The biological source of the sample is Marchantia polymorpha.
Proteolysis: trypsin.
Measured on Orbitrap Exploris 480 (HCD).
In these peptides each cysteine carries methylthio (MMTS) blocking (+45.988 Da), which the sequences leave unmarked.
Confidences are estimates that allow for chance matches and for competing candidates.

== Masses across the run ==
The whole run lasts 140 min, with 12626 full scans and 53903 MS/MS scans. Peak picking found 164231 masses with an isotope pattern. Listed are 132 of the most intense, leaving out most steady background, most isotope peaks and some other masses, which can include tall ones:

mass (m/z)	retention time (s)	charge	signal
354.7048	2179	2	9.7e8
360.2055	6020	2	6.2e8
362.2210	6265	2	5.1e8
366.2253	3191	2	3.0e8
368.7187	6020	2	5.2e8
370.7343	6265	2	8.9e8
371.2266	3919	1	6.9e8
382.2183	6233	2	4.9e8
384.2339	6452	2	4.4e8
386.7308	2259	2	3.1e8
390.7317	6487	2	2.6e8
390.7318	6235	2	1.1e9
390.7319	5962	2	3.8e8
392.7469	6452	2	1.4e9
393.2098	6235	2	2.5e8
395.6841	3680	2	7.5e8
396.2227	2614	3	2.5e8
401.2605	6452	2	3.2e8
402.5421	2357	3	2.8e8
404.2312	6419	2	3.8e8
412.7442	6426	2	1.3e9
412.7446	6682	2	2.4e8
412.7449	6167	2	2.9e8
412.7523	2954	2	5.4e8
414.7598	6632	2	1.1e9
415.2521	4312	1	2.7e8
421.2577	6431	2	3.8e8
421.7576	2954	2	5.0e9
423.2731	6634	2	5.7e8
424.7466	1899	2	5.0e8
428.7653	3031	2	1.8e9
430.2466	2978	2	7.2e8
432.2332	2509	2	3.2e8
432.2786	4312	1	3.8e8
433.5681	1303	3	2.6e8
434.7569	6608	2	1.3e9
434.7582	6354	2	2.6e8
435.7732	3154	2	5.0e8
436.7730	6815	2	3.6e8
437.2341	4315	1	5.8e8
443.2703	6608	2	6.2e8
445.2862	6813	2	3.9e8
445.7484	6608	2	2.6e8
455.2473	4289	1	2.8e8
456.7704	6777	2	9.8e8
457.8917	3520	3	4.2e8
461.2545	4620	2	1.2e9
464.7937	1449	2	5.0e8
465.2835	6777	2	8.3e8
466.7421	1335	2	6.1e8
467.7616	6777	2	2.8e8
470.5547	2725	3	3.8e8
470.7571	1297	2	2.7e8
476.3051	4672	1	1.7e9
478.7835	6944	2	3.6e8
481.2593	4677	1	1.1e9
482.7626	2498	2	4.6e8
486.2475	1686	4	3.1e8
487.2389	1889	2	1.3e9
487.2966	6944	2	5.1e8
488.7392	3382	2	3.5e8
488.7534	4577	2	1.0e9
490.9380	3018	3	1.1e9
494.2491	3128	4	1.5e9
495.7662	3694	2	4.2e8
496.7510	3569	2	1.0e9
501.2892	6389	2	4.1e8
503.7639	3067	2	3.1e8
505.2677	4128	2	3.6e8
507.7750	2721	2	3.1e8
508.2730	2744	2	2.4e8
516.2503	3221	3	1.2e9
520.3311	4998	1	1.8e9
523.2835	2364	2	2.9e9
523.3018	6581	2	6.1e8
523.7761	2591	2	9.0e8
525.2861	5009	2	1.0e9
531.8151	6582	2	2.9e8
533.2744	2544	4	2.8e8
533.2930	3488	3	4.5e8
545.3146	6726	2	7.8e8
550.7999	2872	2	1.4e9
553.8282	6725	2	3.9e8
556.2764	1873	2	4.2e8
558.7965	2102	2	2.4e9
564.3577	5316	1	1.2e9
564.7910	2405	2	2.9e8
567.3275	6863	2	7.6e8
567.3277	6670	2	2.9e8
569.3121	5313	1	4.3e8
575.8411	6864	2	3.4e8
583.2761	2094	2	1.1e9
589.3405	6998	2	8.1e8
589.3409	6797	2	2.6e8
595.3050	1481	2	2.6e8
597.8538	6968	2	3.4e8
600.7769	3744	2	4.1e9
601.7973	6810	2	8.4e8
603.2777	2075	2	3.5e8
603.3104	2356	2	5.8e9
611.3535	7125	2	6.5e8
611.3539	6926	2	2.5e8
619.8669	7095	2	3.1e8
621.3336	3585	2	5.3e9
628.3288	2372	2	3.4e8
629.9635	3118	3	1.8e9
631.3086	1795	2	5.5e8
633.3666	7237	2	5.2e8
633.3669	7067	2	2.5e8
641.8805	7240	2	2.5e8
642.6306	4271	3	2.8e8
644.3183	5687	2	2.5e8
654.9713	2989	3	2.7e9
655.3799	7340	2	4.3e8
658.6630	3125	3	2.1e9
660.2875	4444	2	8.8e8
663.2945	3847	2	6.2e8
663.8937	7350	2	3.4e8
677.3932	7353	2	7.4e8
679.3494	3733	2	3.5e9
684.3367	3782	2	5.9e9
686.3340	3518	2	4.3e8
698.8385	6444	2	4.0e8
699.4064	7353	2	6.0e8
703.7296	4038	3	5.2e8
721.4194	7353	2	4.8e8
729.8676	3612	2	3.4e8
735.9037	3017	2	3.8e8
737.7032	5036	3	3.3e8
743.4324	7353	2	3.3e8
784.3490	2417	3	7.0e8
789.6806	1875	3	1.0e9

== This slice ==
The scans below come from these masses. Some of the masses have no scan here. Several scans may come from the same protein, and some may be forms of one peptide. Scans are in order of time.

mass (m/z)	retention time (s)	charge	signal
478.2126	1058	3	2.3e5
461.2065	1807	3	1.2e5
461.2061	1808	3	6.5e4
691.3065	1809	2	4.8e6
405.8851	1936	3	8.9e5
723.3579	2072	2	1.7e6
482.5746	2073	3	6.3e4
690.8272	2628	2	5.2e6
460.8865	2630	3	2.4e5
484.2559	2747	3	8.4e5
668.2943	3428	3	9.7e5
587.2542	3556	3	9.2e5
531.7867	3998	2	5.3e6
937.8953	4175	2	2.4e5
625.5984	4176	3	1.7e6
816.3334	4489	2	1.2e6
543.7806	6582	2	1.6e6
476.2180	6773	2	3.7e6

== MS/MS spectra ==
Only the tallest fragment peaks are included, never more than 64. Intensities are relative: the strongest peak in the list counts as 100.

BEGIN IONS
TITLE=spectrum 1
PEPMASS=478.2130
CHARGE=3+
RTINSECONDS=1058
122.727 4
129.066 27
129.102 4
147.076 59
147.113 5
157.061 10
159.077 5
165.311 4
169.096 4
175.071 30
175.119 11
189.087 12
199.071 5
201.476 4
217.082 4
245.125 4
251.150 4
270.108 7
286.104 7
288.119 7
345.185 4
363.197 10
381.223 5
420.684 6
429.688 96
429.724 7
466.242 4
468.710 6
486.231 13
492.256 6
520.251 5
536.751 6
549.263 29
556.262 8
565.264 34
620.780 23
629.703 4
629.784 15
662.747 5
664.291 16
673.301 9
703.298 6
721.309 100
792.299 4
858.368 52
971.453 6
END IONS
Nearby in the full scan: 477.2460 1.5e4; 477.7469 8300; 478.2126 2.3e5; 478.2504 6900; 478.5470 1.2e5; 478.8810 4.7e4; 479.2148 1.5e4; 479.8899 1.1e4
Top hit: SSEGTLHGDGETSR
Confidence: 99%
From: ZFYVE26-like TPR repeats domain-containing protein (AXG93_4193s1000, A0A176W3S7)
Peak annotations: y1 at 175.119, y3 at 363.197, y5 at 549.263, y6 at 664.291, y7 at 721.309, y8 at 858.368, y8(2+) at 429.688, y9 at 971.453, y9(2+) at 486.231, y10(2+) at 536.751, y11(2+) at 565.264, y12(2+) at 629.784, y13(2+) at 673.301, b2 at 175.071, y2-NH3 at 245.125, y3-H2O at 345.185, y7-H2O at 703.298, y8-H2O(2+) at 420.684, y11-H2O(2+) at 556.262, y12-H2O(2+) at 620.780, b2-H2O at 157.061, b3-H2O at 286.104, a2 at 147.076, int GT at 159.077, int TS at 189.087, int SE-H2O at 199.071, int SE at 217.082, int LH at 251.150, int EGT-H2O at 270.108, int EGT at 288.119

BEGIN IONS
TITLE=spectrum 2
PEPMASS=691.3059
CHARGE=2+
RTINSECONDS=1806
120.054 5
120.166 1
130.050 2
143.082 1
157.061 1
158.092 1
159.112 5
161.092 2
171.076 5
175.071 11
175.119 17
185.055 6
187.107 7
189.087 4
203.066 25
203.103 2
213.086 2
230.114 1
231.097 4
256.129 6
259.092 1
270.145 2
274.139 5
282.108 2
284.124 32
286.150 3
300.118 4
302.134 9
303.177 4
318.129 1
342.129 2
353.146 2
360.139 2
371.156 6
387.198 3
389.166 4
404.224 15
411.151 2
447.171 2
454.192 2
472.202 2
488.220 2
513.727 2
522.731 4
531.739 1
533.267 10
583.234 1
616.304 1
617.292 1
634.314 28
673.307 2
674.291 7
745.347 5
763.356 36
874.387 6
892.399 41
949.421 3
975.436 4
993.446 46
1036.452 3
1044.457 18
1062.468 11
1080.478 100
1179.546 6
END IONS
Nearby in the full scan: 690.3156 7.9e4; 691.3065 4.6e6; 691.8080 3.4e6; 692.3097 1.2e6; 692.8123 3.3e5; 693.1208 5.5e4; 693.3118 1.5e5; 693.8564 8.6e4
Top hit: DSVSTEETETQR
Confidence: 99%
From: RanBP2-type domain-containing protein (AXG93_115s1750, A0A176W657)
Peak annotations: y1 at 175.119, y2 at 303.177, y3 at 404.224, y4 at 533.267, y5 at 634.314, y6 at 763.356, y7 at 892.399, y8 at 993.446, y9 at 1080.478, y10 at 1179.546, b2 at 203.066, b3 at 302.134, b4 at 389.166, y1-NH3 at 158.092, y2-NH3 at 286.150, y3-NH3 at 387.198, y5-H2O at 616.304, y5-NH3 at 617.292, y6-H2O at 745.347, y7-H2O at 874.387, y8-H2O at 975.436, y8-H2O(2+) at 488.220, y9-H2O at 1062.468, y9-H2O(2+) at 531.739, b2-H2O at 185.055, b3-H2O at 284.124, b4-H2O at 371.156, b5-H2O at 472.202, a2 at 175.071, a3 at 274.139, int SV-CO at 159.112, int ST-CO at 161.092, int ST-H2O at 171.076, int SV at 187.107, int ST at 189.087, int TE-CO at 203.103, int TE-H2O at 213.086, int TQ at 230.114, int TE at 231.097, int EE at 259.092, int STE-H2O at 300.118, int STE at 318.129, int TEE-H2O at 342.129, int TEE at 360.139, int STEE at 447.171

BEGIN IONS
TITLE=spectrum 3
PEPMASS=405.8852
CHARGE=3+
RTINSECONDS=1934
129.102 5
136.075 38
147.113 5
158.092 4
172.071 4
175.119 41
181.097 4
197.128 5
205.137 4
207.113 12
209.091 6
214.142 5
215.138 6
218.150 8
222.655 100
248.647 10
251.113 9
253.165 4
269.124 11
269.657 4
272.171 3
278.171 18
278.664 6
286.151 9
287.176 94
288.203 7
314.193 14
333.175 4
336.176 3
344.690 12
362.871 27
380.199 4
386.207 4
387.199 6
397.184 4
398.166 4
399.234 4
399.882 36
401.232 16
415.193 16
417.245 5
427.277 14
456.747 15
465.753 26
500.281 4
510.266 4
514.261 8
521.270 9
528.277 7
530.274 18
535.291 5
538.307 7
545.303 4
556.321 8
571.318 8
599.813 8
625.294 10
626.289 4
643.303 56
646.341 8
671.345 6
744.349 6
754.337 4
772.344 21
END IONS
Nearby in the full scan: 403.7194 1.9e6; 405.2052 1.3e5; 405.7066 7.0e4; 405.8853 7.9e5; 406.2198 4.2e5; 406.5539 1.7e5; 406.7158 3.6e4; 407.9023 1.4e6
Top hit: ERELDELRR
Confidence: 99%
From: RanBP2-type domain-containing protein (AXG93_115s1750, A0A176W657)
Peak annotations: y1 at 175.119, y3(2+) at 222.655, y4(2+) at 287.176, y5(2+) at 344.690, y6(2+) at 401.232, y7(2+) at 465.753, y8(3+) at 362.871, b2 at 286.151, b3 at 415.193, b4 at 528.277, b5 at 643.303, b6 at 772.344, b8(2+) at 521.270, y1-NH3 at 158.092, y2-NH3 at 314.193, y3-NH3 at 427.277, y3-NH3(2+) at 214.142, y4-NH3 at 556.321, y4-H2O(2+) at 278.171, y4-NH3(2+) at 278.664, y5-NH3 at 671.345, y5-NH3(2+) at 336.176, y7-H2O(2+) at 456.747, y8-NH3(2+) at 535.291, b2-NH3 at 269.124, b3-H2O at 397.184, b3-NH3 at 398.166, b4-H2O at 510.266, b5-H2O at 625.294, b6-H2O at 754.337, a3 at 387.199, a4 at 500.281, a6 at 744.349, prec-H2O(3+) at 399.882, int REL at 399.234, int RELD at 514.261

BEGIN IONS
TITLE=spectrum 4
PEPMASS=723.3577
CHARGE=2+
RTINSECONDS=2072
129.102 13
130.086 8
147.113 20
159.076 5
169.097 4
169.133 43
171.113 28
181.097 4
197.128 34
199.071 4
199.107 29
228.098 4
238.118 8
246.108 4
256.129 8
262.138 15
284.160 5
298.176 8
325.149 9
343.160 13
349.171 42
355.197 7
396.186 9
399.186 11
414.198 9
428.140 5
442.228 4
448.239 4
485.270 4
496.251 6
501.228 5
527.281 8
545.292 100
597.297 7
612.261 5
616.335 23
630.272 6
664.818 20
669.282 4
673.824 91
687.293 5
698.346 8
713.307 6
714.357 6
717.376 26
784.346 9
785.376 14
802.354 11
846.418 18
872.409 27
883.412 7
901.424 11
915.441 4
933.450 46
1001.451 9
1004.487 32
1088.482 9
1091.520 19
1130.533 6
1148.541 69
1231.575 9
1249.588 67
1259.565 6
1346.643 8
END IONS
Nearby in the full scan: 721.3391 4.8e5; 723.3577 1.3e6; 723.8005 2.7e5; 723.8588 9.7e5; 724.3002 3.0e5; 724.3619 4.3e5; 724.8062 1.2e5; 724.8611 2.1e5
Top hit: VPTGSASETAPVSDK
Confidence: 99%
From: ZFYVE26-like TPR repeats domain-containing protein (AXG93_4193s1000, A0A176W3S7)
Peak annotations: y1 at 147.113, y2 at 262.138, y3 at 349.171, y4 at 448.239, y5 at 545.292, y6 at 616.335, y7 at 717.376, y8 at 846.418, y9 at 933.450, y10 at 1004.487, y11 at 1091.520, y12 at 1148.541, y13 at 1249.588, y14 at 1346.643, y14(2+) at 673.824, b2 at 197.128, b3 at 298.176, b4 at 355.197, b5 at 442.228, b10 at 901.424, y1-H2O at 129.102, y1-NH3 at 130.086, y5-H2O at 527.281, y9-H2O at 915.441, y12-H2O at 1130.533, y13-H2O at 1231.575, y14-H2O(2+) at 664.818, b10-H2O at 883.412, a2 at 169.133, prec-H2O(2+) at 714.357, int TG at 159.076, int AP at 169.097, int PT-CO at 171.113, int PT-H2O at 181.097, int PT at 199.107, int TGS-H2O at 228.098, int PTG-H2O at 238.118, int TGS at 246.108, int PTG at 256.129, int PVS at 284.160, int PTGS at 343.160, int ETAP at 399.186, int PTGSA at 414.198, int PTGSAS at 501.228

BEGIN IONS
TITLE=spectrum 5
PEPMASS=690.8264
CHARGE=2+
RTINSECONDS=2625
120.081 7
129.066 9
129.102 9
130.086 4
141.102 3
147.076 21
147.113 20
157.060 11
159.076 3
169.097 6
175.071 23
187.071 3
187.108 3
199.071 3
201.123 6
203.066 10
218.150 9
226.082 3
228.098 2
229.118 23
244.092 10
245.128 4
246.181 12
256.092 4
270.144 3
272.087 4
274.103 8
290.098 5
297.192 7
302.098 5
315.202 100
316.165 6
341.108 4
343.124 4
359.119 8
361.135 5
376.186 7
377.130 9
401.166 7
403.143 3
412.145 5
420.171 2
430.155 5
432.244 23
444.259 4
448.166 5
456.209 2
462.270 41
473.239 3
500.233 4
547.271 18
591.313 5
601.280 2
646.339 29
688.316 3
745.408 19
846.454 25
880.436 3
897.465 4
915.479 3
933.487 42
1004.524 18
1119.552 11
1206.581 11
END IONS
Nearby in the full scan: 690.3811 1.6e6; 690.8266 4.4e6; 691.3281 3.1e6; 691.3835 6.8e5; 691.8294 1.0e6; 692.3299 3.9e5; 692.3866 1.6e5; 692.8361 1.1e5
Top hit: SSSDASTVVDGEVK
Confidence: 99%
From: RanBP2-type domain-containing protein (AXG93_115s1750, A0A176W657)
Peak annotations: y1 at 147.113, y2 at 246.181, y4 at 432.244, y5 at 547.271, y6 at 646.339, y7 at 745.408, y8 at 846.454, y9 at 933.487, y10 at 1004.524, y11 at 1119.552, y12 at 1206.581, b2 at 175.071, b4 at 377.130, b5 at 448.166, y1-H2O at 129.102, y1-NH3 at 130.086, y9-H2O at 915.479, b2-H2O at 157.060, b3-H2O at 244.092, b4-H2O at 359.119, b5-H2O at 430.155, a2 at 147.076, a5 at 420.171, int AS at 159.076, int DA at 187.071, int TV at 201.123, int SD at 203.066, int EV at 229.118, int SDA-H2O at 256.092, int SSD-H2O at 272.087, int SDA at 274.103, int SSD at 290.098, int DGE at 302.098, int SSDA at 361.135, int VDGE at 401.166

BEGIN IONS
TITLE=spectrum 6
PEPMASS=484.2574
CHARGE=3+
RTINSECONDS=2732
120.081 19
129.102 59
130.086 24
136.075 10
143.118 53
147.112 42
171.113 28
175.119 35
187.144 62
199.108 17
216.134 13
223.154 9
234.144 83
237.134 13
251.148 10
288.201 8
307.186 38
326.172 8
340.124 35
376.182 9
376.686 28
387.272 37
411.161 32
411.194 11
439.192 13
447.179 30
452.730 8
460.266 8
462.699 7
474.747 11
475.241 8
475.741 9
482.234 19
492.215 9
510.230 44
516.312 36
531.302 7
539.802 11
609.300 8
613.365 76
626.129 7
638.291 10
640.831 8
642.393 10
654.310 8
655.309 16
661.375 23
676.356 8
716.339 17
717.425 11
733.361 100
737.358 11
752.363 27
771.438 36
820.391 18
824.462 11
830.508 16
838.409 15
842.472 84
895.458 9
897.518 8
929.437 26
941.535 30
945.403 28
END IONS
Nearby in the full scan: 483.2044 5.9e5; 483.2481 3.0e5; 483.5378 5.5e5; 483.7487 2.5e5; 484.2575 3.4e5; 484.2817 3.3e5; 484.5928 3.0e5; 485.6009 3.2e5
Top hit: VASDHVAGTPEVLR
Confidence: 99%
From: RanBP2-type domain-containing protein (AXG93_115s1750, A0A176W657)
Peak annotations: y1 at 175.119, y2 at 288.201, y3 at 387.272, y4 at 516.312, y5 at 613.365, y5(2+) at 307.186, y7 at 771.438, y8 at 842.472, y9 at 941.535, y10(2+) at 539.802, y12(2+) at 640.831, y13(2+) at 676.356, b2 at 171.113, b5 at 510.230, b6 at 609.300, b8 at 737.358, b9 at 838.409, y8-H2O at 824.462, b5-H2O at 492.215, b9-H2O at 820.391, a2 at 143.118, a5 at 482.234, int PEV at 326.172, int SDH at 340.124, int ASDH at 411.161, int SDHV at 439.192

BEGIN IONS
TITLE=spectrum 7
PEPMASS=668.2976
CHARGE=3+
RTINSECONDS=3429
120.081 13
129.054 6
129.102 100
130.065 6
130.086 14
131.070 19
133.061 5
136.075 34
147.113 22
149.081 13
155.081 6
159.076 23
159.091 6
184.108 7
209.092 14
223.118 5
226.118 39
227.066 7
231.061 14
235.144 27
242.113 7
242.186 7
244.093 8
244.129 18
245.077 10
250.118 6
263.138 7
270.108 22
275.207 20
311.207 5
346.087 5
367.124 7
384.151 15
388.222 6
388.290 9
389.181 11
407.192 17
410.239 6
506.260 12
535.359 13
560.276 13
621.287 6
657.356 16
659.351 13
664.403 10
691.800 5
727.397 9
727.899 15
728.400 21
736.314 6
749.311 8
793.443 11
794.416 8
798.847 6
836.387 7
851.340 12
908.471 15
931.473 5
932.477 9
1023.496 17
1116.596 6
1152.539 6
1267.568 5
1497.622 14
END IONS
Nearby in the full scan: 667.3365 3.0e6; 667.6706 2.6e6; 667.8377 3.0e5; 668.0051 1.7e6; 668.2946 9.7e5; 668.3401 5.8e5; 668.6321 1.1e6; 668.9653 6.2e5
Top hit: DKYVDDDEDDEEFLKK
Confidence: 99%
From: RanBP2-type domain-containing protein (AXG93_115s1750, A0A176W657)
Peak annotations: y1 at 147.113, y2 at 275.207, y3 at 388.290, y4 at 535.359, y5 at 664.403, y6 at 793.443, y7 at 908.471, y8 at 1023.496, y9 at 1152.539, y10 at 1267.568, y11(2+) at 691.800, y12 at 1497.622, y12(2+) at 749.311, y13(2+) at 798.847, b2 at 244.129, b3 at 407.192, b4 at 506.260, b5 at 621.287, b6 at 736.314, b7 at 851.340, y1-H2O at 129.102, y1-NH3 at 130.086, y6-H2O(2+) at 388.222, b2-H2O at 226.118, b3-H2O at 389.181, int DE-H2O at 227.066, int DD at 231.061, int YV-CO at 235.144, int LK at 242.186, int DE at 245.077, int YV at 263.138, int DDD at 346.087, imm. F at 120.081, imm. Y at 136.075

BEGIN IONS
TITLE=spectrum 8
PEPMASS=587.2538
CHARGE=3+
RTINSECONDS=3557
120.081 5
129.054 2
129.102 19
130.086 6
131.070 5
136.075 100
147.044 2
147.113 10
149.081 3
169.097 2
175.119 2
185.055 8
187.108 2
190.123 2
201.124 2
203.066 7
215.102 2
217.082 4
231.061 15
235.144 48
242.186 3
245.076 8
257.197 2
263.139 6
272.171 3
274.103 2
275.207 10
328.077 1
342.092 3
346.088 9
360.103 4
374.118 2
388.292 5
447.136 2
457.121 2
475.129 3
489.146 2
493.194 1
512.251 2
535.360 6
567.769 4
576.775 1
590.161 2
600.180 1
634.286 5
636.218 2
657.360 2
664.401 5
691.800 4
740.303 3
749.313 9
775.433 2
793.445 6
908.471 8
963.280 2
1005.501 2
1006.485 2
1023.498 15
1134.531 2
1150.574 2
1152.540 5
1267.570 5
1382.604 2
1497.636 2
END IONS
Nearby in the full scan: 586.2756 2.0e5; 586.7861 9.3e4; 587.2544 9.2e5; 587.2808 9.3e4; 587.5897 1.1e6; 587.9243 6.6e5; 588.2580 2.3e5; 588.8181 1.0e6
Against scan 7, this peptide measures about 243.13 Da lighter. Shared peaks include scan 7's y5, y6, y7, y8, y9, y10, y11(2+) and y12(2+). Shifted by that mass: scan 7's b6 to 493.194 (b4 here).
Top hit: YVDDDEDDEEFLKK
Confidence: 99%
From: RanBP2-type domain-containing protein (AXG93_115s1750, A0A176W657)
Peak annotations: y1 at 147.113, y2 at 275.207, y3 at 388.292, y4 at 535.360, y5 at 664.401, y6 at 793.445, y7 at 908.471, y8 at 1023.498, y8(2+) at 512.251, y9 at 1152.540, y9(2+) at 576.775, y10 at 1267.570, y10(2+) at 634.286, y11 at 1382.604, y11(2+) at 691.800, y12(2+) at 749.313, b2 at 263.139, b4 at 493.194, y1-H2O at 129.102, y1-NH3 at 130.086, y2-H2O at 257.197, y6-H2O at 775.433, y9-H2O at 1134.531, y9-H2O(2+) at 567.769, y12-H2O(2+) at 740.303, a2 at 235.144, int VD-CO at 187.108, int DD-CO at 203.066, int VD at 215.102, int DE-CO at 217.082, int DD at 231.061, int LK at 242.186, int DE at 245.076, int DDE-H2O at 342.092, int DDD at 346.088, int DDE at 360.103, int DEE at 374.118, int DDDE at 475.129, int EDDE at 489.146, imm. F at 120.081, imm. Y at 136.075

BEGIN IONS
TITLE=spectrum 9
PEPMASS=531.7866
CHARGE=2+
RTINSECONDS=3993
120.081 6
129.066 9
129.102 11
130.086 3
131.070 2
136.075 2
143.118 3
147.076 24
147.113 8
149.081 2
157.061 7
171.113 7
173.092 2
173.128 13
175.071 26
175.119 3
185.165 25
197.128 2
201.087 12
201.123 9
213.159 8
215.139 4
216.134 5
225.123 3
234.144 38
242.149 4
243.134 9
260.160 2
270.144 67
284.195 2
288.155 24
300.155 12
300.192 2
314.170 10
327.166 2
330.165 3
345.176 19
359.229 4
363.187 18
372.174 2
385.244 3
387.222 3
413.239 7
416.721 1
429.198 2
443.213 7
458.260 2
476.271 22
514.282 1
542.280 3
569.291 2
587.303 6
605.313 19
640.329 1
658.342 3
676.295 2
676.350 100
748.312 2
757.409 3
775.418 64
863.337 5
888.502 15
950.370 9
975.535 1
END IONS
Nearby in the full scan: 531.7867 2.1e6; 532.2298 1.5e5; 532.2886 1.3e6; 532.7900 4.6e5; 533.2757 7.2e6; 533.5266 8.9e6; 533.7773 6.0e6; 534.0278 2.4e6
Top hit: SSLVAEIESK
Confidence: 99%
From: RanBP2-type domain-containing protein (AXG93_115s1750, A0A176W657)
Peak annotations: y1 at 147.113, y2 at 234.144, y3 at 363.187, y4 at 476.271, y5 at 605.313, y6 at 676.350, y7 at 775.418, y8 at 888.502, y9 at 975.535, b2 at 175.071, b3 at 288.155, b4 at 387.222, b5 at 458.260, b6 at 587.303, y1-H2O at 129.102, y1-NH3 at 130.086, y2-H2O at 216.134, y3-H2O at 345.176, y6-H2O at 658.342, y6-NH3(2+) at 330.165, y7-H2O at 757.409, b2-H2O at 157.061, b3-H2O at 270.144, b6-H2O at 569.291, a2 at 147.076, a3 at 260.160, a4 at 359.229, int VA-CO at 143.118, int VA at 171.113, int AE-CO at 173.092, int SL-CO at 173.128, int LV-CO at 185.165, int AE at 201.087, int SL at 201.123, int LV at 213.159, int EI-CO at 215.139, int EI-H2O at 225.123, int EI at 243.134, int LVA at 284.195, int VAE at 300.155, int SLV at 300.192, int AEI at 314.170, int EIE at 372.174, int LVAE at 413.239, int AEIE at 443.213

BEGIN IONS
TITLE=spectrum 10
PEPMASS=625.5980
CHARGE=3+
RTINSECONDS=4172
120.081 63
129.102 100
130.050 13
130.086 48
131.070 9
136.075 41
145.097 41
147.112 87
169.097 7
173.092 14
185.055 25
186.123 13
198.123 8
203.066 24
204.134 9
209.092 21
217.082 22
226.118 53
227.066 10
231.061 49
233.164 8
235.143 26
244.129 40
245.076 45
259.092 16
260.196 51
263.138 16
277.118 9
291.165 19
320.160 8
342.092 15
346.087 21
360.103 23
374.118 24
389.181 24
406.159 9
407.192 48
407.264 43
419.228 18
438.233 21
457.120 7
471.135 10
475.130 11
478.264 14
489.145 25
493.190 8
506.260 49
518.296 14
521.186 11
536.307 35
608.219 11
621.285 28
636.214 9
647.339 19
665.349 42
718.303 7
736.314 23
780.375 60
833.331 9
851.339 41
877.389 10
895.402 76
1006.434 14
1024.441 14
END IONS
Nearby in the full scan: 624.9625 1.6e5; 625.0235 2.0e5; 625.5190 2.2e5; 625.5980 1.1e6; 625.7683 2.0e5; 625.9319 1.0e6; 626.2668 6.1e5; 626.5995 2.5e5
Compared with scan 7, this peptide measures about 128.10 Da lighter. Shared peaks include that scan's b2, b3, b4, b5, b6, b7 and y1. Shifted by that mass: scan 7's y3 to 260.196 (y2 here), y4 to 407.264 (y3 here), y5 to 536.307 (y4 here), y6 to 665.349 (y5 here), y7 to 780.375 (y6 here).
Top hit: DKYVDDDEDDEEFLK
Confidence: 99%
From: RanBP2-type domain-containing protein (AXG93_115s1750, A0A176W657)
Peak annotations: y1 at 147.112, y2 at 260.196, y3 at 407.264, y3(2+) at 204.134, y4 at 536.307, y5 at 665.349, y6 at 780.375, y7 at 895.402, y8 at 1024.441, b2 at 244.129, b3 at 407.192, b4 at 506.260, b5 at 621.285, b6 at 736.314, b7 at 851.339, y1-H2O at 129.102, y1-NH3 at 130.086, y4-H2O at 518.296, y5-H2O at 647.339, y7-H2O at 877.389, y8-H2O at 1006.434, b2-H2O at 226.118, b3-H2O at 389.181, b6-H2O at 718.303, b7-H2O at 833.331, a4 at 478.264, int DD-CO at 203.066, int DE-CO at 217.082, int DE-H2O at 227.066, int DD at 231.061, int YV-CO at 235.143, int DE at 245.076, int EE at 259.092, int YV at 263.138, int EF at 277.118, int DDE-H2O at 342.092, int DDD at 346.087, int DDE at 360.103, int DEE at 374.118, int EEF at 406.159, int DDDE at 475.130, int EDDE at 489.145, int YVDD at 493.190, int DEEF at 521.186, imm. F at 120.081, imm. Y at 136.075

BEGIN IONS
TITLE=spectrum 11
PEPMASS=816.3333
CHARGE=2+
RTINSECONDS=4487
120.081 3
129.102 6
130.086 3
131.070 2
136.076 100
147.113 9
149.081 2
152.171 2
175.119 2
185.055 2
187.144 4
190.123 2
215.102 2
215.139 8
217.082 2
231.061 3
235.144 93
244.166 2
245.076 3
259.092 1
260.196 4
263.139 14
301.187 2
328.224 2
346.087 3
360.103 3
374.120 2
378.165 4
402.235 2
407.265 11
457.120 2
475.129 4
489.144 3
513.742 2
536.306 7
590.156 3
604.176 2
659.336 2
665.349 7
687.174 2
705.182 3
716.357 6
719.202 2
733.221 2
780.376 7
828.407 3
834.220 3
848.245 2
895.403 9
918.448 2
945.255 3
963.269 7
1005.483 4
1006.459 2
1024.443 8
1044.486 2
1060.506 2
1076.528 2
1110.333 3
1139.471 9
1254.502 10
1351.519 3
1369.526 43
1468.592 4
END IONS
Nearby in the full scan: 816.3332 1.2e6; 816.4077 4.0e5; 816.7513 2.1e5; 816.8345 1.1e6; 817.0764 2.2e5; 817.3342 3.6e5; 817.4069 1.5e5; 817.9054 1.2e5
Against scan 8, this peptide measures about 128.09 Da lighter. Recurring here: scan 8's b2 and y1. Moved by the same mass: that scan's y3 to 260.196 (y2 here), y4 to 407.265 (y3 here), y5 to 536.306 (y4 here), y6 to 665.349 (y5 here), y7 to 780.376 (y6 here).
Top hit: YVDDDEDDEEFLK
Confidence: 99%
From: RanBP2-type domain-containing protein (AXG93_115s1750, A0A176W657)
Peak annotations: y1 at 147.113, y2 at 260.196, y3 at 407.265, y4 at 536.306, y5 at 665.349, y6 at 780.376, y7 at 895.403, y8 at 1024.443, y9 at 1139.471, y10 at 1254.502, y11 at 1369.526, y12 at 1468.592, b2 at 263.139, b3 at 378.165, y1-H2O at 129.102, y1-NH3 at 130.086, y11-H2O at 1351.519, a2 at 235.144, int VD at 215.102, int DE-CO at 217.082, int DD at 231.061, int DE at 245.076, int EE at 259.092, int DDD at 346.087, int DDE at 360.103, int DEE at 374.120, int DDDE at 475.129, int EDDE at 489.144, imm. F at 120.081, imm. Y at 136.076

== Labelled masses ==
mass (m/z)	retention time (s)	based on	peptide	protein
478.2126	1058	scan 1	SSEGTLHGDGETSR	ZFYVE26-like TPR repeats domain-containing protein (A0A176W3S7)
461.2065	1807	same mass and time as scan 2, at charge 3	DSVSTEETETQR	RanBP2-type domain-containing protein (A0A176W657)
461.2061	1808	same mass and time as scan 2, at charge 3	DSVSTEETETQR	RanBP2-type domain-containing protein (A0A176W657)
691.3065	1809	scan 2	DSVSTEETETQR	RanBP2-type domain-containing protein (A0A176W657)
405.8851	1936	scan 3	ERELDELRR	RanBP2-type domain-containing protein (A0A176W657)
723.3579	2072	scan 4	VPTGSASETAPVSDK	ZFYVE26-like TPR repeats domain-containing protein (A0A176W3S7)
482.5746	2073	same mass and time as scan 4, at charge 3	VPTGSASETAPVSDK	ZFYVE26-like TPR repeats domain-containing protein (A0A176W3S7)
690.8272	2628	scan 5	SSSDASTVVDGEVK	RanBP2-type domain-containing protein (A0A176W657)
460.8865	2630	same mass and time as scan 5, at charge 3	SSSDASTVVDGEVK	RanBP2-type domain-containing protein (A0A176W657)
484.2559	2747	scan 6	VASDHVAGTPEVLR	RanBP2-type domain-containing protein (A0A176W657)
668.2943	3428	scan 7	DKYVDDDEDDEEFLKK	RanBP2-type domain-containing protein (A0A176W657)
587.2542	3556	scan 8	YVDDDEDDEEFLKK	RanBP2-type domain-containing protein (A0A176W657)
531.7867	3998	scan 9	SSLVAEIESK	RanBP2-type domain-containing protein (A0A176W657)
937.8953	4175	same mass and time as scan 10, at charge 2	DKYVDDDEDDEEFLK	RanBP2-type domain-containing protein (A0A176W657)
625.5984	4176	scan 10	DKYVDDDEDDEEFLK	RanBP2-type domain-containing protein (A0A176W657)
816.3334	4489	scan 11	YVDDDEDDEEFLK	RanBP2-type domain-containing protein (A0A176W657)
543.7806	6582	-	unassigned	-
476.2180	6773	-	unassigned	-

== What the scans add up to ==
- Scans 1 and 4: 2 peptides of ZFYVE26-like TPR repeats domain-containing protein (AXG93_4193s1000, A0A176W3S7). These scans cover residues 325-338 and 344-358 of its 2862 residues.
- Scans 2, 3, 5, 6, 7, 8, 9, 10 and 11: 9 peptides of RanBP2-type domain-containing protein (AXG93_115s1750, A0A176W657). These scans cover residues 129-173, 390-403 and 690-705 of its 851 residues.